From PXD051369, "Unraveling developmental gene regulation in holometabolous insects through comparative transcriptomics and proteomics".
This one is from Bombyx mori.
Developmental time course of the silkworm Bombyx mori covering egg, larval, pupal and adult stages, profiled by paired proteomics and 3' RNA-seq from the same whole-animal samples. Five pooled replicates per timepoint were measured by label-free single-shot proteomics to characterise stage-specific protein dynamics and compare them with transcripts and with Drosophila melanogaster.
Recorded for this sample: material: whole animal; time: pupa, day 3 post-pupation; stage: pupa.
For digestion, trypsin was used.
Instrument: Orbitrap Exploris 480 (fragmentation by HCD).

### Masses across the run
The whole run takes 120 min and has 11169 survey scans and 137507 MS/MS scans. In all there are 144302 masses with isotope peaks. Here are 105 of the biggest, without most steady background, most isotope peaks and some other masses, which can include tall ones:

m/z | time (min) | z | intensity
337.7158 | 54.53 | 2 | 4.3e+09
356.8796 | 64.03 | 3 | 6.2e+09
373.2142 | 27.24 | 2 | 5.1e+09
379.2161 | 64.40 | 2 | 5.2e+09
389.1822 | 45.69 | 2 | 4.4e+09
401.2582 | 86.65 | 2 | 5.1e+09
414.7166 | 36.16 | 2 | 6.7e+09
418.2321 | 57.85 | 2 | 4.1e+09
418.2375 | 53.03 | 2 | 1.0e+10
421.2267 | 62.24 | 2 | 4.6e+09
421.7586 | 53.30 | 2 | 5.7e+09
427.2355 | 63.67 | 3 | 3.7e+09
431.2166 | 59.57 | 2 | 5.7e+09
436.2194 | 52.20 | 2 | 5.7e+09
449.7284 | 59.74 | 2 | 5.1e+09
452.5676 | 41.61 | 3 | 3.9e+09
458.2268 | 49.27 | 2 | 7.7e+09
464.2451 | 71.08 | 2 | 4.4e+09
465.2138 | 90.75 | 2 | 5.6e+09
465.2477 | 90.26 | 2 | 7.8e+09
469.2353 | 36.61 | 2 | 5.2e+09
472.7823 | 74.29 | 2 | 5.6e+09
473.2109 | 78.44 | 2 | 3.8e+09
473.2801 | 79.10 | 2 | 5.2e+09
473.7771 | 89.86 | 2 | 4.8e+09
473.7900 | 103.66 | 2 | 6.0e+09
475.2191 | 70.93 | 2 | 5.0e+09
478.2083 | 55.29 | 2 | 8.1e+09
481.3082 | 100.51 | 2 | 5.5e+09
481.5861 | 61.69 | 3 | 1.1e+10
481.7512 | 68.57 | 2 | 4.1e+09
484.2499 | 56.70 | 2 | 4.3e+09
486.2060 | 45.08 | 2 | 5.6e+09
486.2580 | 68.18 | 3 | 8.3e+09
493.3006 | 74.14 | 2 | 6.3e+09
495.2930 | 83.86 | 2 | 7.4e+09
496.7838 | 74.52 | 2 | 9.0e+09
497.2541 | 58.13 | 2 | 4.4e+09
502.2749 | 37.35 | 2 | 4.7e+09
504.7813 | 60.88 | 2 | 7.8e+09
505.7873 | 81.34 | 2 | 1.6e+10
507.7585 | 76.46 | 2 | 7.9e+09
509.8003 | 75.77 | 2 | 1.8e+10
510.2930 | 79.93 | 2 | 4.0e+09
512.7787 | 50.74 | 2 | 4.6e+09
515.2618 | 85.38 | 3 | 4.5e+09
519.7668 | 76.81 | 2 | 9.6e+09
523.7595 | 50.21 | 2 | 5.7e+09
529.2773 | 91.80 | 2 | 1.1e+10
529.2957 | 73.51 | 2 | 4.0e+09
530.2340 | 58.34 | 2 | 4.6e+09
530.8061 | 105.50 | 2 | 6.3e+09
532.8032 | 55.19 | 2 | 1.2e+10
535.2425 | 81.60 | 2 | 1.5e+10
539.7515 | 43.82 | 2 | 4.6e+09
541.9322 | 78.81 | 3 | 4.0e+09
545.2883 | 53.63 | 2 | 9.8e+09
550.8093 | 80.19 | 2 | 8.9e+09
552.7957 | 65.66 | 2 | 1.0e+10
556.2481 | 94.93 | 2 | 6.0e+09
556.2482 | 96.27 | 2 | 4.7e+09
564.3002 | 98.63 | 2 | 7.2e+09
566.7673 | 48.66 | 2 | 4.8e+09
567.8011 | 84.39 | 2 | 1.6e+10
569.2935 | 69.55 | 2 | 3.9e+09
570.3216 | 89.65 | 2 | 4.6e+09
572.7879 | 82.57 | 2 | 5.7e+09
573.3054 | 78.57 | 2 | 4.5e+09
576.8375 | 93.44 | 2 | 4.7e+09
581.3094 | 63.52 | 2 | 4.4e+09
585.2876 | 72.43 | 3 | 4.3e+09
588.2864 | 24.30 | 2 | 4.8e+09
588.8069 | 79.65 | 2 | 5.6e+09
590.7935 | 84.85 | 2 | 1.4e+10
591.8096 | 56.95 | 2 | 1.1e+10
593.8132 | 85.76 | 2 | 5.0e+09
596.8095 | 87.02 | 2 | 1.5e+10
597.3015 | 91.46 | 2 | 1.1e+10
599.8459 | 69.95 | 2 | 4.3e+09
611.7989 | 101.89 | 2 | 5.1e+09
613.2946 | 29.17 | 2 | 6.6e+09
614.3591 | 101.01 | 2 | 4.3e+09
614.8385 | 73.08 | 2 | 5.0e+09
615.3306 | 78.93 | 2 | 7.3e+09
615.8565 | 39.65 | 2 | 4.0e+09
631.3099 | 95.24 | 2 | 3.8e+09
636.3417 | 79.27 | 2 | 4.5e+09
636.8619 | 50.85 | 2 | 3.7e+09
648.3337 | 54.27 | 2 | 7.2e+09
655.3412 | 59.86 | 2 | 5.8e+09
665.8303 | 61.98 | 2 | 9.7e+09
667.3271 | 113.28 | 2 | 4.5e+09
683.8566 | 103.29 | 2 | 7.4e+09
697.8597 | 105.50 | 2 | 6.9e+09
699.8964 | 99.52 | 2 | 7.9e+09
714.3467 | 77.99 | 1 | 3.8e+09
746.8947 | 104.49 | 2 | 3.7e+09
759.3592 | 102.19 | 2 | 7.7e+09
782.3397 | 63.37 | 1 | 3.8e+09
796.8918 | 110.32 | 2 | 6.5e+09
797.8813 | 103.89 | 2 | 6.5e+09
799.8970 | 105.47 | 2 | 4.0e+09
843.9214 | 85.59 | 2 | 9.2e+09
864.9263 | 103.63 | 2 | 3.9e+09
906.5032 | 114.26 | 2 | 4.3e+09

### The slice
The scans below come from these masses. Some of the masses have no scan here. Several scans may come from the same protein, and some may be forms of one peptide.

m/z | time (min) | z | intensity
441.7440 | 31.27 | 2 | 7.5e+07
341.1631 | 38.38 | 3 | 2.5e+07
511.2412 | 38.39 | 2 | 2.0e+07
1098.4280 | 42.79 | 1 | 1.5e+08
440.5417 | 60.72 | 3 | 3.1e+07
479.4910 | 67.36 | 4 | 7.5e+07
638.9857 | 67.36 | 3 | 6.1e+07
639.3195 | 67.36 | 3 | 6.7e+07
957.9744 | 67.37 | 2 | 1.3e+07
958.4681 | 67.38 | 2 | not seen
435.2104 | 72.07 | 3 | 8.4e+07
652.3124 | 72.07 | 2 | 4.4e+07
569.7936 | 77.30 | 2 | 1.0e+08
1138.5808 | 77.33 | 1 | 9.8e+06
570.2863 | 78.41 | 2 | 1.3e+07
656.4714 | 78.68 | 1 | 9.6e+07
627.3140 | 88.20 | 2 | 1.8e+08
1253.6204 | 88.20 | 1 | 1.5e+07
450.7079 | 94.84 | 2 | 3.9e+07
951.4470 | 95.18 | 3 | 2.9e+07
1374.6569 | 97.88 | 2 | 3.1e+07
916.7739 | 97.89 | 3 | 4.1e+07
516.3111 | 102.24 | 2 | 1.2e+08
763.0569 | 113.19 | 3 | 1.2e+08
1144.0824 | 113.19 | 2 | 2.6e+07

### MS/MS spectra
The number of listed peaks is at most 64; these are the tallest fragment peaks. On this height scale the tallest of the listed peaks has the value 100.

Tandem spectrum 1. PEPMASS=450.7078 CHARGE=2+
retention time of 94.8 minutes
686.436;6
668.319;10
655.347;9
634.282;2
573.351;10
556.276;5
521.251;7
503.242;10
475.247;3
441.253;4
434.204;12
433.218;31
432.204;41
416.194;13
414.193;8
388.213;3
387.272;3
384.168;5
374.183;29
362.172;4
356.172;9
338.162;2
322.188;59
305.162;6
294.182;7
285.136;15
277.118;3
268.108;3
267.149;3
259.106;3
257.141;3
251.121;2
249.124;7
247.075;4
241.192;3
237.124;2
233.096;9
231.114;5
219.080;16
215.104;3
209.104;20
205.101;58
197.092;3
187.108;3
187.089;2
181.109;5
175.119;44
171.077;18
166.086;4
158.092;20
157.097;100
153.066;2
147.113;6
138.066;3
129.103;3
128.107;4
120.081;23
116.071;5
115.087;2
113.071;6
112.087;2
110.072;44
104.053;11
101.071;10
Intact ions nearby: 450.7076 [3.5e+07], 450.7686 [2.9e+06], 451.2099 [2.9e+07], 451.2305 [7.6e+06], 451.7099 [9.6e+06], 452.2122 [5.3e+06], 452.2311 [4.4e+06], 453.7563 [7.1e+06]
Fragment ions: 166.086 -> y1+, 237.124 -> y2+, 374.183 -> y3+, 521.251 -> y4+, 668.319 -> y5+, 233.096 -> b2+, 356.172 -> y3-H2O+, 503.242 -> y4-H2O+, 205.101 -> a2+, 432.204 -> int FFH, 104.053 -> Imm-M, 110.072 -> Imm-H, 120.081 -> Imm-F
Best match: TMFFHAF
Probability: 70%
Other possibilities: nothing close
From: Yellow-c (693001, Q2HZG4), if the peptide is right

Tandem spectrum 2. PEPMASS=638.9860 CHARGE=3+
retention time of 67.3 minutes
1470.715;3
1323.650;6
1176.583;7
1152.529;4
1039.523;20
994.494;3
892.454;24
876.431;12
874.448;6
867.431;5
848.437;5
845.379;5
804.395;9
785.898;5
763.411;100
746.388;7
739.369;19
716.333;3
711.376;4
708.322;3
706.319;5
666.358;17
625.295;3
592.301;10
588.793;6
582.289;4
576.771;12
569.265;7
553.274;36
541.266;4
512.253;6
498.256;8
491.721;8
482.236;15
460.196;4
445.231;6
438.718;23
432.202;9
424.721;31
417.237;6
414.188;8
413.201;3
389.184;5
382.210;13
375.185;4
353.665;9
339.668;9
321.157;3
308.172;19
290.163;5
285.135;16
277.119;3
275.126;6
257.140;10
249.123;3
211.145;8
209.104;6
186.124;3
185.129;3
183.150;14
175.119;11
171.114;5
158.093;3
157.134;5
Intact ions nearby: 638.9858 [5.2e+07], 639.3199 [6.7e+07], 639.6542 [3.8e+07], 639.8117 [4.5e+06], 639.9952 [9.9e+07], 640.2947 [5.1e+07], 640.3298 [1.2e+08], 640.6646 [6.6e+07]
Fragment ions: 175.119 -> y1+, 482.236 -> y4+, 553.274 -> y5+, 666.358 -> y6+, 763.411 -> y7+, 382.210 -> y7++, 892.454 -> y8+, 1039.523 -> y9+, 1176.583 -> y10+, 588.793 -> y10++, 1323.650 -> y11+, 1470.715 -> y12+, 804.395 -> y13++, 582.289 -> y14+++, 171.114 -> b2+, 308.172 -> b3+, 445.231 -> b4+, 592.301 -> b5+, 739.369 -> b6+, 876.431 -> b7+, 438.718 -> b7++, 512.253 -> b8++, 576.771 -> b9++, 625.295 -> b10++, 158.093 -> y1-NH3+, 321.157 -> y2-NH3+, 746.388 -> y7-NH3+, 874.448 -> y8-H2O+, 290.163 -> b3-H2O+, 417.237 -> a4+, 711.376 -> a6+, 848.437 -> a7+, 157.134 -> int LA-CO, 183.150 -> int PL-CO, 185.129 -> int LA, 209.104 -> int AH, 211.145 -> int PL, 249.123 -> int FE-CO, 257.140 -> int HF-CO, 275.126 -> int HH, 277.119 -> int FE, 285.135 -> int HF, 432.202 -> int HFF, 569.265 -> int HHFF
Best match: VAHHFFHFEPLAGSYR
Probability: 99%
Other possibilities: nothing close
From: Yellow-c (693001, Q2HZG4)

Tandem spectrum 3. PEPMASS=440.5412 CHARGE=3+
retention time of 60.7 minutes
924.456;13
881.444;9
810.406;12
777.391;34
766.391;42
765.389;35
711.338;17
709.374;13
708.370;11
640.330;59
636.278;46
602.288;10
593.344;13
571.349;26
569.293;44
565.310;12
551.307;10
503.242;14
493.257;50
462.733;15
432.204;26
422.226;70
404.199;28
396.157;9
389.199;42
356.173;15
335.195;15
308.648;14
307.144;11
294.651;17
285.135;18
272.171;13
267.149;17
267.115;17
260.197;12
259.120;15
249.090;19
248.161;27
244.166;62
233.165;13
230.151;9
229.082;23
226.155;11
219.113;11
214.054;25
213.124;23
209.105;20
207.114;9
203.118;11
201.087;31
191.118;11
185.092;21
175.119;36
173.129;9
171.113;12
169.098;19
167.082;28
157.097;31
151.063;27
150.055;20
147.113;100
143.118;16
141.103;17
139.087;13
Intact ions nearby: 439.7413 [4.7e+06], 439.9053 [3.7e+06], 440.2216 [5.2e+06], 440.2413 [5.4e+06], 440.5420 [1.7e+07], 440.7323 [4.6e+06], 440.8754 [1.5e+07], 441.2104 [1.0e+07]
Fragment ions: 147.113 -> y1+, 248.161 -> y2+, 335.195 -> y3+, 422.226 -> y4+, 569.293 -> y5+, 640.330 -> y6+, 777.391 -> y7+, 389.199 -> y7++, 924.456 -> y8+, 462.733 -> y8++, 249.090 -> b2+, 396.157 -> b3+, 230.151 -> y2-H2O+, 185.092 -> b2-CH4SO+, 356.173 -> int FHA, 432.204 -> int FFH, 503.242 -> int FFHA
Best match: TM[+15.9949]FFHAFSSTK
Probability: 99%
Other possibilities: nothing close
From: Yellow-c (693001, Q2HZG4)

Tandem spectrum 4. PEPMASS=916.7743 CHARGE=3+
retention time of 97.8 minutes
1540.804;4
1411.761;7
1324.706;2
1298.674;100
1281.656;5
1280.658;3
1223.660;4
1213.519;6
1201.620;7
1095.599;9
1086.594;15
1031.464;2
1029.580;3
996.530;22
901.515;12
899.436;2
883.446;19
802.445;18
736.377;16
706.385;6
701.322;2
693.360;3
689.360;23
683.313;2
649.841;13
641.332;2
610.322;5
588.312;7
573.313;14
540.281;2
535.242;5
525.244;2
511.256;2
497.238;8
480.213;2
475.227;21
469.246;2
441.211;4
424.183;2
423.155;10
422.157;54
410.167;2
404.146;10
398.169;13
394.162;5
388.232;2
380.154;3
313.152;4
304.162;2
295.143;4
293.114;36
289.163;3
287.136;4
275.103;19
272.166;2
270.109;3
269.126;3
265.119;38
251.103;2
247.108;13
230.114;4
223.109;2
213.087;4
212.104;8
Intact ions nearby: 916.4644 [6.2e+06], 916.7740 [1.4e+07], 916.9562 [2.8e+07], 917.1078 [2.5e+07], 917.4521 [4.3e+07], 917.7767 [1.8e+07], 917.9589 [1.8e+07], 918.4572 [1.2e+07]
Fragment ions: 289.163 -> y2+, 388.232 -> y3+, 573.313 -> y5+, 736.377 -> y6+, 883.446 -> y7+, 996.530 -> y8+, 1095.599 -> y9+, 1223.660 -> y10+, 1324.706 -> y11+, 701.322 -> b8+, 1213.519 -> b12+, 525.244 -> b6-H2O+, 683.313 -> b8-H2O+
Best match: GQGTQASASFYDPNTQVLFYGQVNR
Probability: 75%
Other possibilities: GQTGQASASFYDPNTQVLFYGQVNR (prob. 15%)
The order of two neighbouring residues is in doubt.
From: Yellow-c (693001, Q2HZG4), if the peptide is right

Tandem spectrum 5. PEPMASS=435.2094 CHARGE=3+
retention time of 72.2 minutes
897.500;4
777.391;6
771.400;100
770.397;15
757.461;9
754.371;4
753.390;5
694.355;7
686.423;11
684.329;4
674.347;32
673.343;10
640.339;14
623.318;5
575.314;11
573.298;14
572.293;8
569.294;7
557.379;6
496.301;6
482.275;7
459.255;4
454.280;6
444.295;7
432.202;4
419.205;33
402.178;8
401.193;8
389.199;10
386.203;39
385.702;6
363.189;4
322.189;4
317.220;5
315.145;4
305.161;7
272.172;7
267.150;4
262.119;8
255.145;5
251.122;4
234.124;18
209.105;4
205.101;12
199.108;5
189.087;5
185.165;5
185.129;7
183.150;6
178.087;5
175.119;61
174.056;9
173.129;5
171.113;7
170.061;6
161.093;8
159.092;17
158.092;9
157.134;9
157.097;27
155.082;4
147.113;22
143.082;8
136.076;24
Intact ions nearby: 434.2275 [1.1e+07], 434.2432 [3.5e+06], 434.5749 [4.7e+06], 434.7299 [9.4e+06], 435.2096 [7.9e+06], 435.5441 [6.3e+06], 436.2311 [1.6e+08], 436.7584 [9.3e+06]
Compared with scan 3, the neutral mass is about 16.00 Da lighter. Shared peaks include that scan's y1+, y5+, y7+ and y7++.
Fragment ions: 147.113 -> y1+, 569.294 -> y5+, 777.391 -> y7+, 389.199 -> y7++, 205.101 -> a2+
Best match: TMFFHAFSSTK
Probability: 90%
Other possibilities: nothing close
From: Yellow-c (693001, Q2HZG4)

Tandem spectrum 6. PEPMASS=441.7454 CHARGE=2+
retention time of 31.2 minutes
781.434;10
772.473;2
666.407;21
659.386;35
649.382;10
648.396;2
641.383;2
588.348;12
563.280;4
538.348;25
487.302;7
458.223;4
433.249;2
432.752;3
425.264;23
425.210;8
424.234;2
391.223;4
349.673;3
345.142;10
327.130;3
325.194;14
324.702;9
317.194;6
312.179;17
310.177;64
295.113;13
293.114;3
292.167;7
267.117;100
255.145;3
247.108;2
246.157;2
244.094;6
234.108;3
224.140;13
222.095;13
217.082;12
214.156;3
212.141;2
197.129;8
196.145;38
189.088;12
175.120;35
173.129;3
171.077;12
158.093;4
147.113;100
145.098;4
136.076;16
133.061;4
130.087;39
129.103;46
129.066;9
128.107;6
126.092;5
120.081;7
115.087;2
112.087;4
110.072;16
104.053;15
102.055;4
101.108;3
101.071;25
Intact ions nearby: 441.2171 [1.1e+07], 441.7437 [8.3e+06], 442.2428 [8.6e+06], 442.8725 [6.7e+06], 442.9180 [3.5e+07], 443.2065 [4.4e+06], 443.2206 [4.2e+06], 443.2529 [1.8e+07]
Fragment ions: 175.120 -> y1+, 312.179 -> y2+, 425.264 -> y3+, 538.348 -> y4+, 666.407 -> y5+, 781.434 -> y6+, 391.223 -> y6++, 217.082 -> b2+, 345.142 -> b3+, 458.223 -> b4+, 158.093 -> y1-NH3+, 649.382 -> y5-NH3+, 325.194 -> y5-NH3++, 327.130 -> b3-H2O+, 189.088 -> a2+, 101.071 -> Imm-Q, 110.072 -> Imm-H, 112.087 -> Imm-R-NH3
Best match: TDQLLHR
Probability: 99%
Other possibilities: nothing close
From: Yellow-c (693001, Q2HZG4)

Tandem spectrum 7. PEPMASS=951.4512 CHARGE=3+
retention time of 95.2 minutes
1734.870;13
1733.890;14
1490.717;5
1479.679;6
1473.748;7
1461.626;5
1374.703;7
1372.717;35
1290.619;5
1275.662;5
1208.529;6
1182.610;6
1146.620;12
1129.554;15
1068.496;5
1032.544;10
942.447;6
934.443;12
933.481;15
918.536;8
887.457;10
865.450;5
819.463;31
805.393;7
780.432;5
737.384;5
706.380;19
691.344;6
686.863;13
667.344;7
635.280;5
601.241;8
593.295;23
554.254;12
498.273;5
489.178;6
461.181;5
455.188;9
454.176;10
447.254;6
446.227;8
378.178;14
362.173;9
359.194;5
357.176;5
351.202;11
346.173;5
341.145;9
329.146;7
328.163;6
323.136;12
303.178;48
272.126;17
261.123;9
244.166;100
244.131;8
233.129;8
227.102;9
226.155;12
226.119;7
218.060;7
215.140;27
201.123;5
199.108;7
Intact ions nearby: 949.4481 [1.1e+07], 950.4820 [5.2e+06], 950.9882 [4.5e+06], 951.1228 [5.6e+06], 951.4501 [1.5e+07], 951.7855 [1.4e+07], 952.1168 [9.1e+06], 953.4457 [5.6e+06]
Fragment ions: 244.166 -> y2+, 359.194 -> y3+, 446.227 -> y4+, 593.295 -> y5+, 706.380 -> y6+, 819.463 -> y7+, 918.536 -> y8+, 1146.620 -> y10+, 1275.662 -> y11+, 1372.717 -> y12+, 686.863 -> y12++, 737.384 -> y13++, 1733.890 -> y15+, 1290.619 -> y22++, 272.126 -> b3+, 329.146 -> b4+, 489.178 -> b5+, 226.155 -> y2-H2O+, 1461.626 -> b13-H2O+, 244.131 -> a3+, 461.181 -> a5+, 199.108 -> int TP, 218.060 -> int GC[+57.0215], 227.102 -> int PE, 233.129 -> int PY-CO, 261.123 -> int PY, 323.136 -> int PEN-H2O, 328.163 -> int NNV, 341.145 -> int PEN, 362.173 -> int PYT, 455.188 -> int PENN, 667.344 -> int PENNVL
Best match: DGVGC[+57.0215]WNSNKPYTPENNVLIFSDPK as its M+1 isotope
Probability: 99%
Other possibilities: nothing close
From: Yellow-c (693001, Q2HZG4)

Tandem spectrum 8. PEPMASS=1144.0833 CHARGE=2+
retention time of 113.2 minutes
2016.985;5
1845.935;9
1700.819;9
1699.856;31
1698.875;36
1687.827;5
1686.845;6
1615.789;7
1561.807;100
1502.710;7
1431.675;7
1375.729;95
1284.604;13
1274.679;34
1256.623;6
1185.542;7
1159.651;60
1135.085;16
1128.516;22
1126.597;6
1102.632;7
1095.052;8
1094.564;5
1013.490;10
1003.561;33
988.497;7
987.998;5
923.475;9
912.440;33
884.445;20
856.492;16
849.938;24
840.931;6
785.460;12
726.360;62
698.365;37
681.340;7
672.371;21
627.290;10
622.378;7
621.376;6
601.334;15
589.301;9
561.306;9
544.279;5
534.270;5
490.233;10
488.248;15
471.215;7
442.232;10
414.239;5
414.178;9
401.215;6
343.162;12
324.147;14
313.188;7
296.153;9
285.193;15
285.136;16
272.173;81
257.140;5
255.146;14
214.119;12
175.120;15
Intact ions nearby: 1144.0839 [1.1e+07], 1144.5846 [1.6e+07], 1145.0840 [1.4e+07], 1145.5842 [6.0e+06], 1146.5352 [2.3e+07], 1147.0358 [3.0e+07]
Fragment ions: 175.120 -> y1+, 272.173 -> y2+, 401.215 -> y3+, 488.248 -> y4+, 601.334 -> y5+, 672.371 -> y6+, 785.460 -> y7+, 856.492 -> y8+, 1003.561 -> y9+, 1102.632 -> y10+, 1159.651 -> y11+, 1274.679 -> y12+, 1375.729 -> y13+, 1561.807 -> y14+, 1698.875 -> y15+, 849.938 -> y15++, 1845.935 -> y16+, 923.475 -> y16++, 987.998 -> y17++, 214.119 -> b3+, 313.188 -> b4+, 442.232 -> b5+, 589.301 -> b6+, 726.360 -> b7+, 912.440 -> b8+, 1013.490 -> b9+, 1128.516 -> b10+, 1185.542 -> b11+, 1284.604 -> b12+, 1431.675 -> b13+, 1502.710 -> b14+, 1615.789 -> b15+, 1686.845 -> b16+, 255.146 -> y2-NH3+, 840.931 -> y15-H2O++, 285.193 -> a4+, 414.239 -> a5+, 561.306 -> a6+, 698.365 -> a7+, 884.445 -> a8+, 1135.085 -> parent-H2O++, 257.140 -> int FH-CO, 285.136 -> int FH, 296.153 -> int HW-CO, 324.147 -> int HW, 343.162 -> int GGVE, 414.178 -> int EFH, 471.215 -> int FHW, 988.497 -> y17++ 13C
Best match: VGGVEFHWTDGVFALALSEPR
Probability: 99%
Other possibilities: nothing close
From: Yellow-c (693001, Q2HZG4)

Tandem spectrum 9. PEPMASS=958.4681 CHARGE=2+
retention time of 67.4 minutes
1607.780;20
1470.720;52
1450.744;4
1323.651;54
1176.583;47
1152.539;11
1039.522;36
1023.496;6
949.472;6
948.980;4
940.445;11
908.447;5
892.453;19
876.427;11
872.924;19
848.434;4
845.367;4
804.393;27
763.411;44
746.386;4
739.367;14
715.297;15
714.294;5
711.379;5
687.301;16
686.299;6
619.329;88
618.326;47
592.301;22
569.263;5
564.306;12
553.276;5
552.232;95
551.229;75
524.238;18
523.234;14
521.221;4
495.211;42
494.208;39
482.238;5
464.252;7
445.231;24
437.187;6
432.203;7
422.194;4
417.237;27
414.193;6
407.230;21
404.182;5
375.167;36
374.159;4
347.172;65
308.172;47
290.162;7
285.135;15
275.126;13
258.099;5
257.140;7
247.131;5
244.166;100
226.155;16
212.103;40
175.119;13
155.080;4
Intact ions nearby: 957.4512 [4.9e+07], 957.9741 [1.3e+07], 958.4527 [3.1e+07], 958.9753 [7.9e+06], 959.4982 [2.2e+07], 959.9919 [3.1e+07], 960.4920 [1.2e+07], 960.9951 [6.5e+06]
Fragment ions: 175.119 -> y1+, 482.238 -> y4+, 553.276 -> y5+, 763.411 -> y7+, 892.453 -> y8+, 1039.522 -> y9+, 1176.583 -> y10+, 1323.651 -> y11+, 1470.720 -> y12+, 1607.780 -> y13+, 804.393 -> y13++, 872.924 -> y14++, 908.447 -> y15++, 308.172 -> b3+, 445.231 -> b4+, 592.301 -> b5+, 739.367 -> b6+, 876.427 -> b7+, 1023.496 -> b8+, 1152.539 -> b9+, 746.386 -> y7-NH3+, 290.162 -> b3-H2O+, 417.237 -> a4+, 564.306 -> a5+, 711.379 -> a6+, 848.434 -> a7+, 422.194 -> int HHF, 432.203 -> int HFF, 569.263 -> int HHFF
Best match: VAHHFFHFEPLAGSYR as its M+1 isotope
Probability: 90%
Other possibilities: nothing close
From: Yellow-c (693001, Q2HZG4)

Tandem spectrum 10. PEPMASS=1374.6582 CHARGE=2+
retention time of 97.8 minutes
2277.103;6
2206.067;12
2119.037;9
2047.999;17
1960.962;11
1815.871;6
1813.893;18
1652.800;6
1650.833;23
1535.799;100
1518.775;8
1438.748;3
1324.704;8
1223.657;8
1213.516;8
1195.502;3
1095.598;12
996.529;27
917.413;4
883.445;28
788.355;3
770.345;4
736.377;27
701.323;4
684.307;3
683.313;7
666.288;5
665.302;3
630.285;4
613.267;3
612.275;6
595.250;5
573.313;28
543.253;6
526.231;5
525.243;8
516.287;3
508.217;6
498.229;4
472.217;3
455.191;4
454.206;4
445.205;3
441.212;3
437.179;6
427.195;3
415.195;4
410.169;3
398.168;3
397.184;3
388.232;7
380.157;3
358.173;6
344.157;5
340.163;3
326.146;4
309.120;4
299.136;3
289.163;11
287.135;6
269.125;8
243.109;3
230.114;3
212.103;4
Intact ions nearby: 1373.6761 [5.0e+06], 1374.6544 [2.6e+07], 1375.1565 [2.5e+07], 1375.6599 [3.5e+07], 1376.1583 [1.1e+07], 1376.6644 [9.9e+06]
Fragment ions: 289.163 -> y2+, 388.232 -> y3+, 516.287 -> y4+, 573.313 -> y5+, 736.377 -> y6+, 883.445 -> y7+, 996.529 -> y8+, 1095.598 -> y9+, 1223.657 -> y10+, 1324.704 -> y11+, 1438.748 -> y12+, 1535.799 -> y13+, 1650.833 -> y14+, 1813.893 -> y15+, 1960.962 -> y16+, 2047.999 -> y17+, 2119.037 -> y18+, 2206.067 -> y19+, 2277.103 -> y20+, 243.109 -> b3+, 344.157 -> b4+, 472.217 -> b5+, 543.253 -> b6+, 630.285 -> b7+, 701.323 -> b8+, 788.355 -> b9+, 1213.516 -> b12+, 1518.775 -> y13-NH3+, 326.146 -> b4-H2O+, 454.206 -> b5-H2O+, 455.191 -> b5-NH3+, 525.243 -> b6-H2O+, 526.231 -> b6-NH3+, 612.275 -> b7-H2O+, 683.313 -> b8-H2O+, 770.345 -> b9-H2O+, 917.413 -> b10-H2O+, 1195.502 -> b12-H2O+, 212.103 -> int PN, 230.114 -> int TQ, 269.125 -> int QGT-H2O, 287.135 -> int QGT, 358.173 -> int GTQA, 415.195 -> int QGTQ, 441.212 -> int PNTQ
Best match: GQGTQASASFYDPNTQVLFYGQVNR
Probability: 99%
Other possibilities: nothing close
From: Yellow-c (693001, Q2HZG4)

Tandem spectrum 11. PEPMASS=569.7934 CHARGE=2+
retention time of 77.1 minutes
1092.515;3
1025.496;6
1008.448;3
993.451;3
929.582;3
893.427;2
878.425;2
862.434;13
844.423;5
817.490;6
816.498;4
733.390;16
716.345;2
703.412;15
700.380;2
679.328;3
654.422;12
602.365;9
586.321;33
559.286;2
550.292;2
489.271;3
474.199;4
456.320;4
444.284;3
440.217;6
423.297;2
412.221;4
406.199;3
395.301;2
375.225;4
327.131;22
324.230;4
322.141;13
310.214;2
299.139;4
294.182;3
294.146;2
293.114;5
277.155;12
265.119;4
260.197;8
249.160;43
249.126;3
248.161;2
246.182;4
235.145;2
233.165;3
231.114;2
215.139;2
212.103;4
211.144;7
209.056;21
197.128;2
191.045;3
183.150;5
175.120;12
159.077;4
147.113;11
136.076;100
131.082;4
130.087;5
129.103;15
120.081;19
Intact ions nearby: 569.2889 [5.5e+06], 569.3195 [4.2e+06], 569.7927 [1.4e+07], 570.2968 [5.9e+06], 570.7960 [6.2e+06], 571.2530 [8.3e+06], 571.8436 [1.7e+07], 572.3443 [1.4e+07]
Fragment ions: 147.113 -> y1+, 260.197 -> y2+, 375.225 -> y3+, 489.271 -> y4+, 586.321 -> y5+, 733.390 -> y6+, 862.434 -> y7+, 1025.496 -> y8+, 277.155 -> b2+, 406.199 -> b3+, 129.103 -> y1-H2O+, 130.087 -> y1-NH3+, 844.423 -> y7-H2O+, 249.160 -> a2+, 212.103 -> int PN, 265.119 -> int YE-CO, 293.114 -> int YE, 327.131 -> int PND, 440.217 -> int PNDL, 474.199 -> int FPND, 120.081 -> Imm-F, 136.076 -> Imm-Y
Best match: LYEFPNDLK
Probability: 99%
Other possibilities: nothing close
From: Yellow-c (693001, Q2HZG4)

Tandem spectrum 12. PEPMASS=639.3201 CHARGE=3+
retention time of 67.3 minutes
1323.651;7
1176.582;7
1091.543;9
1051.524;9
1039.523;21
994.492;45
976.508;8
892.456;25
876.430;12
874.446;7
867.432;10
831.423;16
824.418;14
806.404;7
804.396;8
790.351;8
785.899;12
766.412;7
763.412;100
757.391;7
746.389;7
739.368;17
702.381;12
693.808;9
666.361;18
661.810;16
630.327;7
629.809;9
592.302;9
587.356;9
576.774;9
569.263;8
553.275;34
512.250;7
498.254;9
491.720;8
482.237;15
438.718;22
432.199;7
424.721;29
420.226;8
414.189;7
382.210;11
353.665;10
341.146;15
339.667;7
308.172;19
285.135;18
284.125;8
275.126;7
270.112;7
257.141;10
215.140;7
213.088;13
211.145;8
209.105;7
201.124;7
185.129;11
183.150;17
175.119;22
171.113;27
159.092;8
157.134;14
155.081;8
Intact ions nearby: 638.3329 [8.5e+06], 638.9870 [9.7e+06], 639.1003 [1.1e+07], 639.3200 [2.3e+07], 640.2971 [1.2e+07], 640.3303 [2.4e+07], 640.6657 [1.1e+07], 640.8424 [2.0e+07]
Fragment ions: 175.119 -> y1+, 482.237 -> y4+, 553.275 -> y5+, 666.361 -> y6+, 763.412 -> y7+, 382.210 -> y7++, 892.456 -> y8+, 1039.523 -> y9+, 1176.582 -> y10+, 1323.651 -> y11+, 804.396 -> y13++, 171.113 -> b2+, 308.172 -> b3+, 592.302 -> b5+, 739.368 -> b6+, 876.430 -> b7+, 438.718 -> b7++, 512.250 -> b8++, 576.774 -> b9++, 746.389 -> y7-NH3+, 874.446 -> y8-H2O+, 157.134 -> int LA-CO, 183.150 -> int PL-CO, 185.129 -> int LA, 209.105 -> int AH, 211.145 -> int PL, 257.141 -> int HF-CO, 275.126 -> int HH, 285.135 -> int HF, 569.263 -> int HHFF
Best match: VAHHFFHFEPLAGSYR as its M+1 isotope
Probability: 99%
Other possibilities: nothing close
From: Yellow-c (693001, Q2HZG4)

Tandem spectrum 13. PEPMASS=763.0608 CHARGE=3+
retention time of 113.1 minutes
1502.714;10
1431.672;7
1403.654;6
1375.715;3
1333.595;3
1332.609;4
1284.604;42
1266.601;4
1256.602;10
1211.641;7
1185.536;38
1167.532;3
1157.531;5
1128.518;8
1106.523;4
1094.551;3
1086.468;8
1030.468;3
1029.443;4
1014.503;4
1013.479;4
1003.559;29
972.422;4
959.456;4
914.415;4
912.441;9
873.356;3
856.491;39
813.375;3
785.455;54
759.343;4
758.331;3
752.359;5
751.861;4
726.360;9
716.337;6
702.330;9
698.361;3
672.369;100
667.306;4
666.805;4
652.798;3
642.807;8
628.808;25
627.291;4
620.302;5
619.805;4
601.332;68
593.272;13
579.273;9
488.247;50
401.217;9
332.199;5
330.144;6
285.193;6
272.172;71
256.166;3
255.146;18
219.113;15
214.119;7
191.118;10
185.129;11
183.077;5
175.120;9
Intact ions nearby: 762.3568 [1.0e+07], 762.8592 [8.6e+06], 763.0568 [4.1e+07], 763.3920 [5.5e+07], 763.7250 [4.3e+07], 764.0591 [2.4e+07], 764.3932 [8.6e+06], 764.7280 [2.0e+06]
The same neutral mass as scan 8, in a different charge state and at about the same time. Recurring here: that scan's y3+, y4+, y5+, y6+, y7+, y8+, y9+ and y13+.
Fragment ions: 175.120 -> y1+, 272.172 -> y2+, 401.217 -> y3+, 488.247 -> y4+, 601.332 -> y5+, 672.369 -> y6+, 785.455 -> y7+, 856.491 -> y8+, 1003.559 -> y9+, 1375.715 -> y13+, 1094.551 -> y20++, 214.119 -> b3+, 726.360 -> b7+, 912.441 -> b8+, 1013.479 -> b9+, 1128.518 -> b10+, 1185.536 -> b11+, 593.272 -> b11++, 1284.604 -> b12+, 642.807 -> b12++, 1431.672 -> b13+, 716.337 -> b13++, 1502.714 -> b14+, 751.861 -> b14++, 255.146 -> y2-NH3+, 1167.532 -> b11-H2O+, 1266.601 -> b12-H2O+, 698.361 -> a7+, 1256.602 -> a12+, 185.129 -> int AL, 191.118 -> int FA-CO, 219.113 -> int FA, 256.166 -> int ALA, 332.199 -> int FAL, 752.359 -> b14++ 13C
Best match: VGGVEFHWTDGVFALALSEPR
Probability: 90%
Other possibilities: nothing close
From: Yellow-c (693001, Q2HZG4)

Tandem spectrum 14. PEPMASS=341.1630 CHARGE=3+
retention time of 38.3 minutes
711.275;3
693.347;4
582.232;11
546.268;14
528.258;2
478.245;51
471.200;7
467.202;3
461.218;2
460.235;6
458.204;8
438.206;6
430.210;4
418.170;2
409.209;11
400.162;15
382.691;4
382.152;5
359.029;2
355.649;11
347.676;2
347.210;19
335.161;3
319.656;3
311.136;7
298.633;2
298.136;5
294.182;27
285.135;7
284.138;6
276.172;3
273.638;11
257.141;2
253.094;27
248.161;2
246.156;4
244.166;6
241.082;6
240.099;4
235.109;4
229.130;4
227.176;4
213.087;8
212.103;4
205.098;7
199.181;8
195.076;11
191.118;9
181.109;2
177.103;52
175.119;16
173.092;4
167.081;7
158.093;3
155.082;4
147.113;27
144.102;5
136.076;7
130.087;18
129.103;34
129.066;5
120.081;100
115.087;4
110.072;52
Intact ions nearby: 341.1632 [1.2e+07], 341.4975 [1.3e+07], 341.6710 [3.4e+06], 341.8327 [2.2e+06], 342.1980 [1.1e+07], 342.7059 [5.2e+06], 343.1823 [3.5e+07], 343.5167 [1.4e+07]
Fragment ions: 147.113 -> y1+, 294.182 -> y2+, 409.209 -> y3+, 546.268 -> y4+, 273.638 -> y4++, 382.691 -> y6++, 129.103 -> y1-H2O+, 130.087 -> y1-NH3+, 276.172 -> y2-H2O+, 528.258 -> y4-H2O+, 438.206 -> y7-H2O++, 240.099 -> b2-H2O+, 241.082 -> b2-NH3+, 311.136 -> b3-H2O+, 458.204 -> b4-H2O+, 298.136 -> b5-H2O++, 711.275 -> b6-NH3+, 355.649 -> b6-H2O++, 335.161 -> parent-H2O+++, 253.094 -> int HD, 257.141 -> int FH-CO, 285.135 -> int FH, 400.162 -> int FHD, 471.200 -> int AFHD, 110.072 -> Imm-H, 120.081 -> Imm-F
Best match: QEAFHDFK
Probability: 99%
Other possibilities: nothing close
From: Yellow-c (693001, Q2HZG4)

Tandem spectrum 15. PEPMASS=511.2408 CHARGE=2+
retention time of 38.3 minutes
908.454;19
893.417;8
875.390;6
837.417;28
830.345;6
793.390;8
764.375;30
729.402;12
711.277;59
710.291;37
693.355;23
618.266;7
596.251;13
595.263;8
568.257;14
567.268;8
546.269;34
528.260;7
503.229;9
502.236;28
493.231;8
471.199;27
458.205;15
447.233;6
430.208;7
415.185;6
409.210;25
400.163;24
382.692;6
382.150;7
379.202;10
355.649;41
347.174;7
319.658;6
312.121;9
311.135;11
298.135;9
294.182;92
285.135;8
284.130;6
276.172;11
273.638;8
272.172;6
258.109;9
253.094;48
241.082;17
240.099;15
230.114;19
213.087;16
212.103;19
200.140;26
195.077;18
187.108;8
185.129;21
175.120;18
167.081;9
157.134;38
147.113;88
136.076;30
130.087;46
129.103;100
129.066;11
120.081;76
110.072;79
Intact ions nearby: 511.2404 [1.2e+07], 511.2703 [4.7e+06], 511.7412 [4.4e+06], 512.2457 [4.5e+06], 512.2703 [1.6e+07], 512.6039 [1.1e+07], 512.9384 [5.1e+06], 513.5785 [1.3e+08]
Same neutral mass as scan 14, at another charge and at about the same time. Recurring here: scan 14's y1+, y2+, y3+, y4+, y4++ and y6++.
Fragment ions: 147.113 -> y1+, 294.182 -> y2+, 409.210 -> y3+, 546.269 -> y4+, 273.638 -> y4++, 347.174 -> y5++, 764.375 -> y6+, 382.692 -> y6++, 893.417 -> y7+, 258.109 -> b2+, 129.103 -> y1-H2O+, 130.087 -> y1-NH3+, 276.172 -> y2-H2O+, 528.260 -> y4-H2O+, 240.099 -> b2-H2O+, 241.082 -> b2-NH3+, 311.135 -> b3-H2O+, 312.121 -> b3-NH3+, 458.205 -> b4-H2O+, 595.263 -> b5-H2O+, 596.251 -> b5-NH3+, 298.135 -> b5-H2O++, 710.291 -> b6-H2O+, 711.277 -> b6-NH3+, 355.649 -> b6-H2O++, 230.114 -> a2+, 502.236 -> parent-H2O++, 253.094 -> int HD, 285.135 -> int FH, 400.163 -> int FHD, 471.199 -> int AFHD, 110.072 -> Imm-H, 120.081 -> Imm-F
Best match: QEAFHDFK
Probability: 99%
Other possibilities: nothing close
From: Yellow-c (693001, Q2HZG4)

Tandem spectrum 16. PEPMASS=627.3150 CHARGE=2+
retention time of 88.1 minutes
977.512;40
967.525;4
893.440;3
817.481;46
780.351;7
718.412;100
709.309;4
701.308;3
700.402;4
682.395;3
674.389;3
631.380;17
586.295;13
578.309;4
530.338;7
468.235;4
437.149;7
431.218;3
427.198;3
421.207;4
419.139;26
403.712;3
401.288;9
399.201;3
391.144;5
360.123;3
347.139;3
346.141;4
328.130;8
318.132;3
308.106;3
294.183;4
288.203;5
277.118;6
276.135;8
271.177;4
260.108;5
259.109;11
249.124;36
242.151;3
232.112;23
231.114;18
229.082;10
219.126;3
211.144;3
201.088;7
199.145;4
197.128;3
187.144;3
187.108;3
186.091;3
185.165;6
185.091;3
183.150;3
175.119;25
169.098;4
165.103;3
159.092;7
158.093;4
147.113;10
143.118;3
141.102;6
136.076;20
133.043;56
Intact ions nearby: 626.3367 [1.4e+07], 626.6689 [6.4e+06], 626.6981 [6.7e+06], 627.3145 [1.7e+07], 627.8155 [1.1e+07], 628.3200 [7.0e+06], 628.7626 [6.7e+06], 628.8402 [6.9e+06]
Fragment ions: 175.119 -> y1+, 288.203 -> y2+, 401.288 -> y3+, 631.380 -> y5+, 718.412 -> y6+, 817.481 -> y7+, 977.512 -> y8+, 277.118 -> b2+, 437.149 -> b3+, 158.093 -> y1-NH3+, 271.177 -> y2-NH3+, 700.402 -> y6-H2O+, 259.109 -> b2-H2O+, 419.139 -> b3-H2O+, 249.124 -> a2+, 169.098 -> int VS-H2O, 187.108 -> int VS, 232.112 -> int C[+57.0215]V-CO, 260.108 -> int C[+57.0215]V, 308.106 -> int FC[+57.0215], 318.132 -> int STE, 347.139 -> int C[+57.0215]VS, 431.218 -> int STEL, 133.043 -> Imm-C(cam)
Best match: EFC[+57.0215]VSTELLR
Probability: 99%
Other possibilities: nothing close
From: Yellow-c (693001, Q2HZG4)

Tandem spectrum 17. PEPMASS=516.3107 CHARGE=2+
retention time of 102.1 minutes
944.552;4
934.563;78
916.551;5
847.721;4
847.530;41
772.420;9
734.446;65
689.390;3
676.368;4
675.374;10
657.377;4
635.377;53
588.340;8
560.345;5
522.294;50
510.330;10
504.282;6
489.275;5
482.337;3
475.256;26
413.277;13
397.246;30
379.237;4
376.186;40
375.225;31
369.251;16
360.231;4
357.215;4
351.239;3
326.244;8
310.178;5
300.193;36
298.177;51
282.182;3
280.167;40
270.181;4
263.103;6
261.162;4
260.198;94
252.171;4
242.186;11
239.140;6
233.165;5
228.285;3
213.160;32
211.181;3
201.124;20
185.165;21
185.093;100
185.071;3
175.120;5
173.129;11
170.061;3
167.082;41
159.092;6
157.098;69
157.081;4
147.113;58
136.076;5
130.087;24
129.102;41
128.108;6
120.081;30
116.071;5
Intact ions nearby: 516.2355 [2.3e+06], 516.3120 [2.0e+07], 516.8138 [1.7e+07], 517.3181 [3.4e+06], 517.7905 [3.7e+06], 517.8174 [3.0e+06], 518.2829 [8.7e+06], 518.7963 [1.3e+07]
Fragment ions: 147.113 -> y1+, 260.198 -> y2+, 375.225 -> y3+, 522.294 -> y4+, 635.377 -> y5+, 734.446 -> y6+, 847.530 -> y7+, 934.563 -> y8+, 185.093 -> b2+, 298.177 -> b3+, 397.246 -> b4+, 510.330 -> b5+, 772.420 -> b7+, 129.102 -> y1-H2O+, 130.087 -> y1-NH3+, 242.186 -> y2-H2O+, 357.215 -> y3-H2O+, 504.282 -> y4-H2O+, 916.551 -> y8-H2O+, 167.082 -> b2-H2O+, 280.167 -> b3-H2O+, 379.237 -> b4-H2O+, 157.098 -> a2+, 270.181 -> a3+, 369.251 -> a4+, 482.337 -> a5+, 173.129 -> int SI-CO, 185.165 -> int IV-CO, 201.124 -> int SI, 213.160 -> int IV, 233.165 -> int IF-CO, 261.162 -> int IF, 263.103 -> int FD, 282.182 -> int SIV-H2O, 300.193 -> int SIV, 326.244 -> int IVI, 360.231 -> int VIF, 376.186 -> int IFD, 413.277 -> int SIVI, 475.256 -> int VIFD, 489.275 -> int IFDL, 120.081 -> Imm-F
Best match: PSIVIFDLK
Probability: 99%
Other possibilities: nothing close
From: Yellow-c (693001, Q2HZG4)

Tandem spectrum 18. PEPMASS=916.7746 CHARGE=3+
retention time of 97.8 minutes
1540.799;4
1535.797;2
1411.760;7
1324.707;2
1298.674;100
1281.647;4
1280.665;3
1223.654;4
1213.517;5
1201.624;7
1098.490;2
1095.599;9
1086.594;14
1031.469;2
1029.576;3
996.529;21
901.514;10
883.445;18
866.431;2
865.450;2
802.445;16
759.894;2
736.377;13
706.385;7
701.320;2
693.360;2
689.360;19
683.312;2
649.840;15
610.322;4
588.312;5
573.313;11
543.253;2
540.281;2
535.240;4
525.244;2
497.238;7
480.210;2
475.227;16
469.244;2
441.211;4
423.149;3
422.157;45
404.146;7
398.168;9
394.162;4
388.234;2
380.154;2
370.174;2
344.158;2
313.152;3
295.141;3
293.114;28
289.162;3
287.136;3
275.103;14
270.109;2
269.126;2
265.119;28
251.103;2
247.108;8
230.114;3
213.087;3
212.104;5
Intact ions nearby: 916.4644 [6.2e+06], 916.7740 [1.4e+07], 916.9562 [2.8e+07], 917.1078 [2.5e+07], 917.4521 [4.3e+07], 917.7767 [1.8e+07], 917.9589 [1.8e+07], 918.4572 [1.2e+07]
Same neutral mass as scan 10, at another charge and at about the same time. The peaks in common include that scan's y5+, y6+, y7+, y8+, y9+, y10+, y11+ and y13+.
Fragment ions: 289.162 -> y2+, 388.234 -> y3+, 573.313 -> y5+, 736.377 -> y6+, 883.445 -> y7+, 996.529 -> y8+, 1095.599 -> y9+, 1223.654 -> y10+, 1324.707 -> y11+, 1535.797 -> y13+, 344.158 -> b4+, 543.253 -> b6+, 701.320 -> b8+, 1098.490 -> b11+, 1213.517 -> b12+, 759.894 -> y13-NH3++, 525.244 -> b6-H2O+, 683.312 -> b8-H2O+
Best match: GQGTQASASFYDPNTQVLFYGQVNR
Probability: 95%
Other possibilities: nothing close
From: Yellow-c (693001, Q2HZG4)

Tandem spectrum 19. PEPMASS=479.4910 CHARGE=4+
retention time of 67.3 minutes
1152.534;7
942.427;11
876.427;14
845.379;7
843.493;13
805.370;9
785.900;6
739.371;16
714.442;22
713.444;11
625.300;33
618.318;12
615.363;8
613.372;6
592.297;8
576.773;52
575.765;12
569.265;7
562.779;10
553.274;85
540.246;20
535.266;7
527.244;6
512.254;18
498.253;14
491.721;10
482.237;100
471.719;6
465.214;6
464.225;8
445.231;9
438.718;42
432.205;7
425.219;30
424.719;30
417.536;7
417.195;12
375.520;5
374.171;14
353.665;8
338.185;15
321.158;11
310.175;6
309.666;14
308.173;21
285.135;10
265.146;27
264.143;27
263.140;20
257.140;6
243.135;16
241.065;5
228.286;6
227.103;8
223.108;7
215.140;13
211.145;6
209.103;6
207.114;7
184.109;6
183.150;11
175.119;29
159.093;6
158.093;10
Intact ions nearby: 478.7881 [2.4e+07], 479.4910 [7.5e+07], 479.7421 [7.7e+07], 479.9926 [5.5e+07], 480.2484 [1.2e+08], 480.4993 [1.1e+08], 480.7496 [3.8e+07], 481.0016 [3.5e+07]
Same neutral mass as scan 2, at another charge and at about the same time. Shared peaks include scan 2's b7+, b7++, b8++, b9++, b10++, y1+, y4+ and y5+.
Fragment ions: 175.119 -> y1+, 338.185 -> y2+, 425.219 -> y3+, 482.237 -> y4+, 553.274 -> y5+, 308.173 -> b3+, 445.231 -> b4+, 592.297 -> b5+, 739.371 -> b6+, 876.427 -> b7+, 438.718 -> b7++, 512.254 -> b8++, 1152.534 -> b9+, 576.773 -> b9++, 625.300 -> b10++, 158.093 -> y1-NH3+, 321.158 -> y2-NH3+, 464.225 -> y4-H2O+, 465.214 -> y4-NH3+, 535.266 -> y5-H2O+, 183.150 -> int PL-CO, 209.103 -> int AH, 211.145 -> int PL, 227.103 -> int EP, 257.140 -> int HF-CO, 285.135 -> int HF, 374.171 -> int FEP, 432.205 -> int HFF, 569.265 -> int HHFF
Best match: VAHHFFHFEPLAGSYR
Probability: 99%
Other possibilities: nothing close
From: Yellow-c (693001, Q2HZG4)

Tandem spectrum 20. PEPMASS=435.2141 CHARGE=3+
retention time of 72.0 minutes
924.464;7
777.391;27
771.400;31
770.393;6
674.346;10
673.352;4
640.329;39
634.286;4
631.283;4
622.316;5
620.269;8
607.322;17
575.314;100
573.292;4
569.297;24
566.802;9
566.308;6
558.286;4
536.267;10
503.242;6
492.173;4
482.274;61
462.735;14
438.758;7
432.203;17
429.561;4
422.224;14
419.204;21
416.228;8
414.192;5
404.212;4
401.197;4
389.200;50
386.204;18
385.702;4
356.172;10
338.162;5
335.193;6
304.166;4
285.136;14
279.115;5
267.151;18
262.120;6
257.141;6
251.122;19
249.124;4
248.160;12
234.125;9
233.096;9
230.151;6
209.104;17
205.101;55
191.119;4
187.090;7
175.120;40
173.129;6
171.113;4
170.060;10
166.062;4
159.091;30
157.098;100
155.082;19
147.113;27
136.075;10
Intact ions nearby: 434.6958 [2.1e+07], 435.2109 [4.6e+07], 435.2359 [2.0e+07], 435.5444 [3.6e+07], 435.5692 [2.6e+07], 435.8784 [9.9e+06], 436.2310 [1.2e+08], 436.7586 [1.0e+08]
The same precursor as scan 5 and at about the same time. The peaks in common include that scan's y1+, y5+, y7+ and y7++.
Fragment ions: 147.113 -> y1+, 248.160 -> y2+, 335.193 -> y3+, 422.224 -> y4+, 569.297 -> y5+, 640.329 -> y6+, 777.391 -> y7+, 389.200 -> y7++, 924.464 -> y8+, 462.735 -> y8++, 536.267 -> y9++, 233.096 -> b2+, 230.151 -> y2-H2O+, 159.091 -> y3-H2O++, 404.212 -> y4-H2O+, 622.316 -> y6-H2O+, 205.101 -> a2+, 356.172 -> int FHA, 432.203 -> int FFH, 503.242 -> int FFHA
Best match: TMFFHAFSSTK
Probability: 90%
Other possibilities: nothing close
From: Yellow-c (693001, Q2HZG4)

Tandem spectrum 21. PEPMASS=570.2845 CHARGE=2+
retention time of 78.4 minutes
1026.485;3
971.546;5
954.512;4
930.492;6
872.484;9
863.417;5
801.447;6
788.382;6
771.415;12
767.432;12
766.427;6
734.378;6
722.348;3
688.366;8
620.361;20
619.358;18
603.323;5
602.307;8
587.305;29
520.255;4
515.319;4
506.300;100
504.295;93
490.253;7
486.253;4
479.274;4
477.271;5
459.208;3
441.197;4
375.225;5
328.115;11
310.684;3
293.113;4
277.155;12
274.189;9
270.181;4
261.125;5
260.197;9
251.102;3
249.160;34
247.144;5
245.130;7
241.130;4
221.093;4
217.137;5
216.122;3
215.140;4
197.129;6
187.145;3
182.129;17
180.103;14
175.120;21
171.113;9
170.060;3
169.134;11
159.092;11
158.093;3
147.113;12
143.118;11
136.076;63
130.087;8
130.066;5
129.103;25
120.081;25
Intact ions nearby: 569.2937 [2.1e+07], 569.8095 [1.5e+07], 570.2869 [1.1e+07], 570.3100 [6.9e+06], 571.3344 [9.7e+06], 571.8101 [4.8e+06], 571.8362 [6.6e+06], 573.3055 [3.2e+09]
Compared with scan 11, this peptide measures about 0.98 Da heavier. The peaks in common include scan 11's b2+, y1+, y2+ and y3+. Shifted by that mass: scan 11's y4+ to 490.253, y5+ to 587.305, y6+ to 734.378, y7+ to 863.417, y8+ to 1026.485.
Fragment ions: 147.113 -> y1+, 260.197 -> y2+, 375.225 -> y3+, 490.253 -> y4+, 587.305 -> y5+, 734.378 -> y6+, 863.417 -> y7+, 1026.485 -> y8+, 277.155 -> b2+, 129.103 -> y1-H2O+, 130.087 -> y1-NH3+, 249.160 -> a2+, 328.115 -> int PN[+0.9840]D, 441.197 -> int PN[+0.9840]DL, 120.081 -> Imm-F, 136.076 -> Imm-Y
Best match: LYEFPN[+0.9840]DLK
Probability: 99%
Other possibilities: nothing close
From: Yellow-c (693001, Q2HZG4)

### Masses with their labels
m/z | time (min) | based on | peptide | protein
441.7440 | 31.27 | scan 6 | TDQLLHR | Yellow-c (Q2HZG4)
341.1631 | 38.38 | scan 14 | QEAFHDFK | Yellow-c (Q2HZG4)
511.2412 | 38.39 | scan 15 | QEAFHDFK | Yellow-c (Q2HZG4)
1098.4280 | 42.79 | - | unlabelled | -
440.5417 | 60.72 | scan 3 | TM[+15.9949]FFHAFSSTK | Yellow-c (Q2HZG4)
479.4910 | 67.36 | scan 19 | VAHHFFHFEPLAGSYR | Yellow-c (Q2HZG4)
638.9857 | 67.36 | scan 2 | VAHHFFHFEPLAGSYR | Yellow-c (Q2HZG4)
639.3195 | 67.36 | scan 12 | VAHHFFHFEPLAGSYR as its M+1 isotope | Yellow-c (Q2HZG4)
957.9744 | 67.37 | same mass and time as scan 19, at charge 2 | VAHHFFHFEPLAGSYR | Yellow-c (Q2HZG4)
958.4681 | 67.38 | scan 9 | VAHHFFHFEPLAGSYR as its M+1 isotope | Yellow-c (Q2HZG4)
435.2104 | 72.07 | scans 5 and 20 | TMFFHAFSSTK | Yellow-c (Q2HZG4)
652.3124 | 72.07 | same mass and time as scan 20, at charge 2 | TMFFHAFSSTK | Yellow-c (Q2HZG4)
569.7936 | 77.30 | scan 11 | LYEFPNDLK | Yellow-c (Q2HZG4)
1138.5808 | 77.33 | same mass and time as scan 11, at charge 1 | LYEFPNDLK | Yellow-c (Q2HZG4)
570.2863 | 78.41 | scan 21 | LYEFPN[+0.9840]DLK | Yellow-c (Q2HZG4)
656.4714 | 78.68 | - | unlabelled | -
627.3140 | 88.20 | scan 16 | EFC[+57.0215]VSTELLR | Yellow-c (Q2HZG4)
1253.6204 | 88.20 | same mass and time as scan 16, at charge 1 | EFC[+57.0215]VSTELLR | Yellow-c (Q2HZG4)
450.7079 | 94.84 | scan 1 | TMFFHAF (uncertain) | Yellow-c (Q2HZG4), if the peptide is right
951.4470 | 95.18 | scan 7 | DGVGC[+57.0215]WNSNKPYTPENNVLIFSDPK as its M+1 isotope | Yellow-c (Q2HZG4)
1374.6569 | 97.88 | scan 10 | GQGTQASASFYDPNTQVLFYGQVNR | Yellow-c (Q2HZG4)
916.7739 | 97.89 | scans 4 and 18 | GQGTQASASFYDPNTQVLFYGQVNR | Yellow-c (Q2HZG4)
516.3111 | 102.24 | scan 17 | PSIVIFDLK | Yellow-c (Q2HZG4)
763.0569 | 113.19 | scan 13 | VGGVEFHWTDGVFALALSEPR | Yellow-c (Q2HZG4)
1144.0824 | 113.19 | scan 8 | VGGVEFHWTDGVFALALSEPR | Yellow-c (Q2HZG4)

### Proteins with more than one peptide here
- Scans 2, 3, 5, 6, 7, 8, 9, 10, 11, 12, 13, 14, 15, 16, 17, 18, 19, 20 and 21: 10 peptides of Yellow-c (693001, Q2HZG4). These scans cover residues 151-166, 220-256, 262-282, 290-297 and 303-361 of its 407 residues. Scans 1 and 4 may belong here too.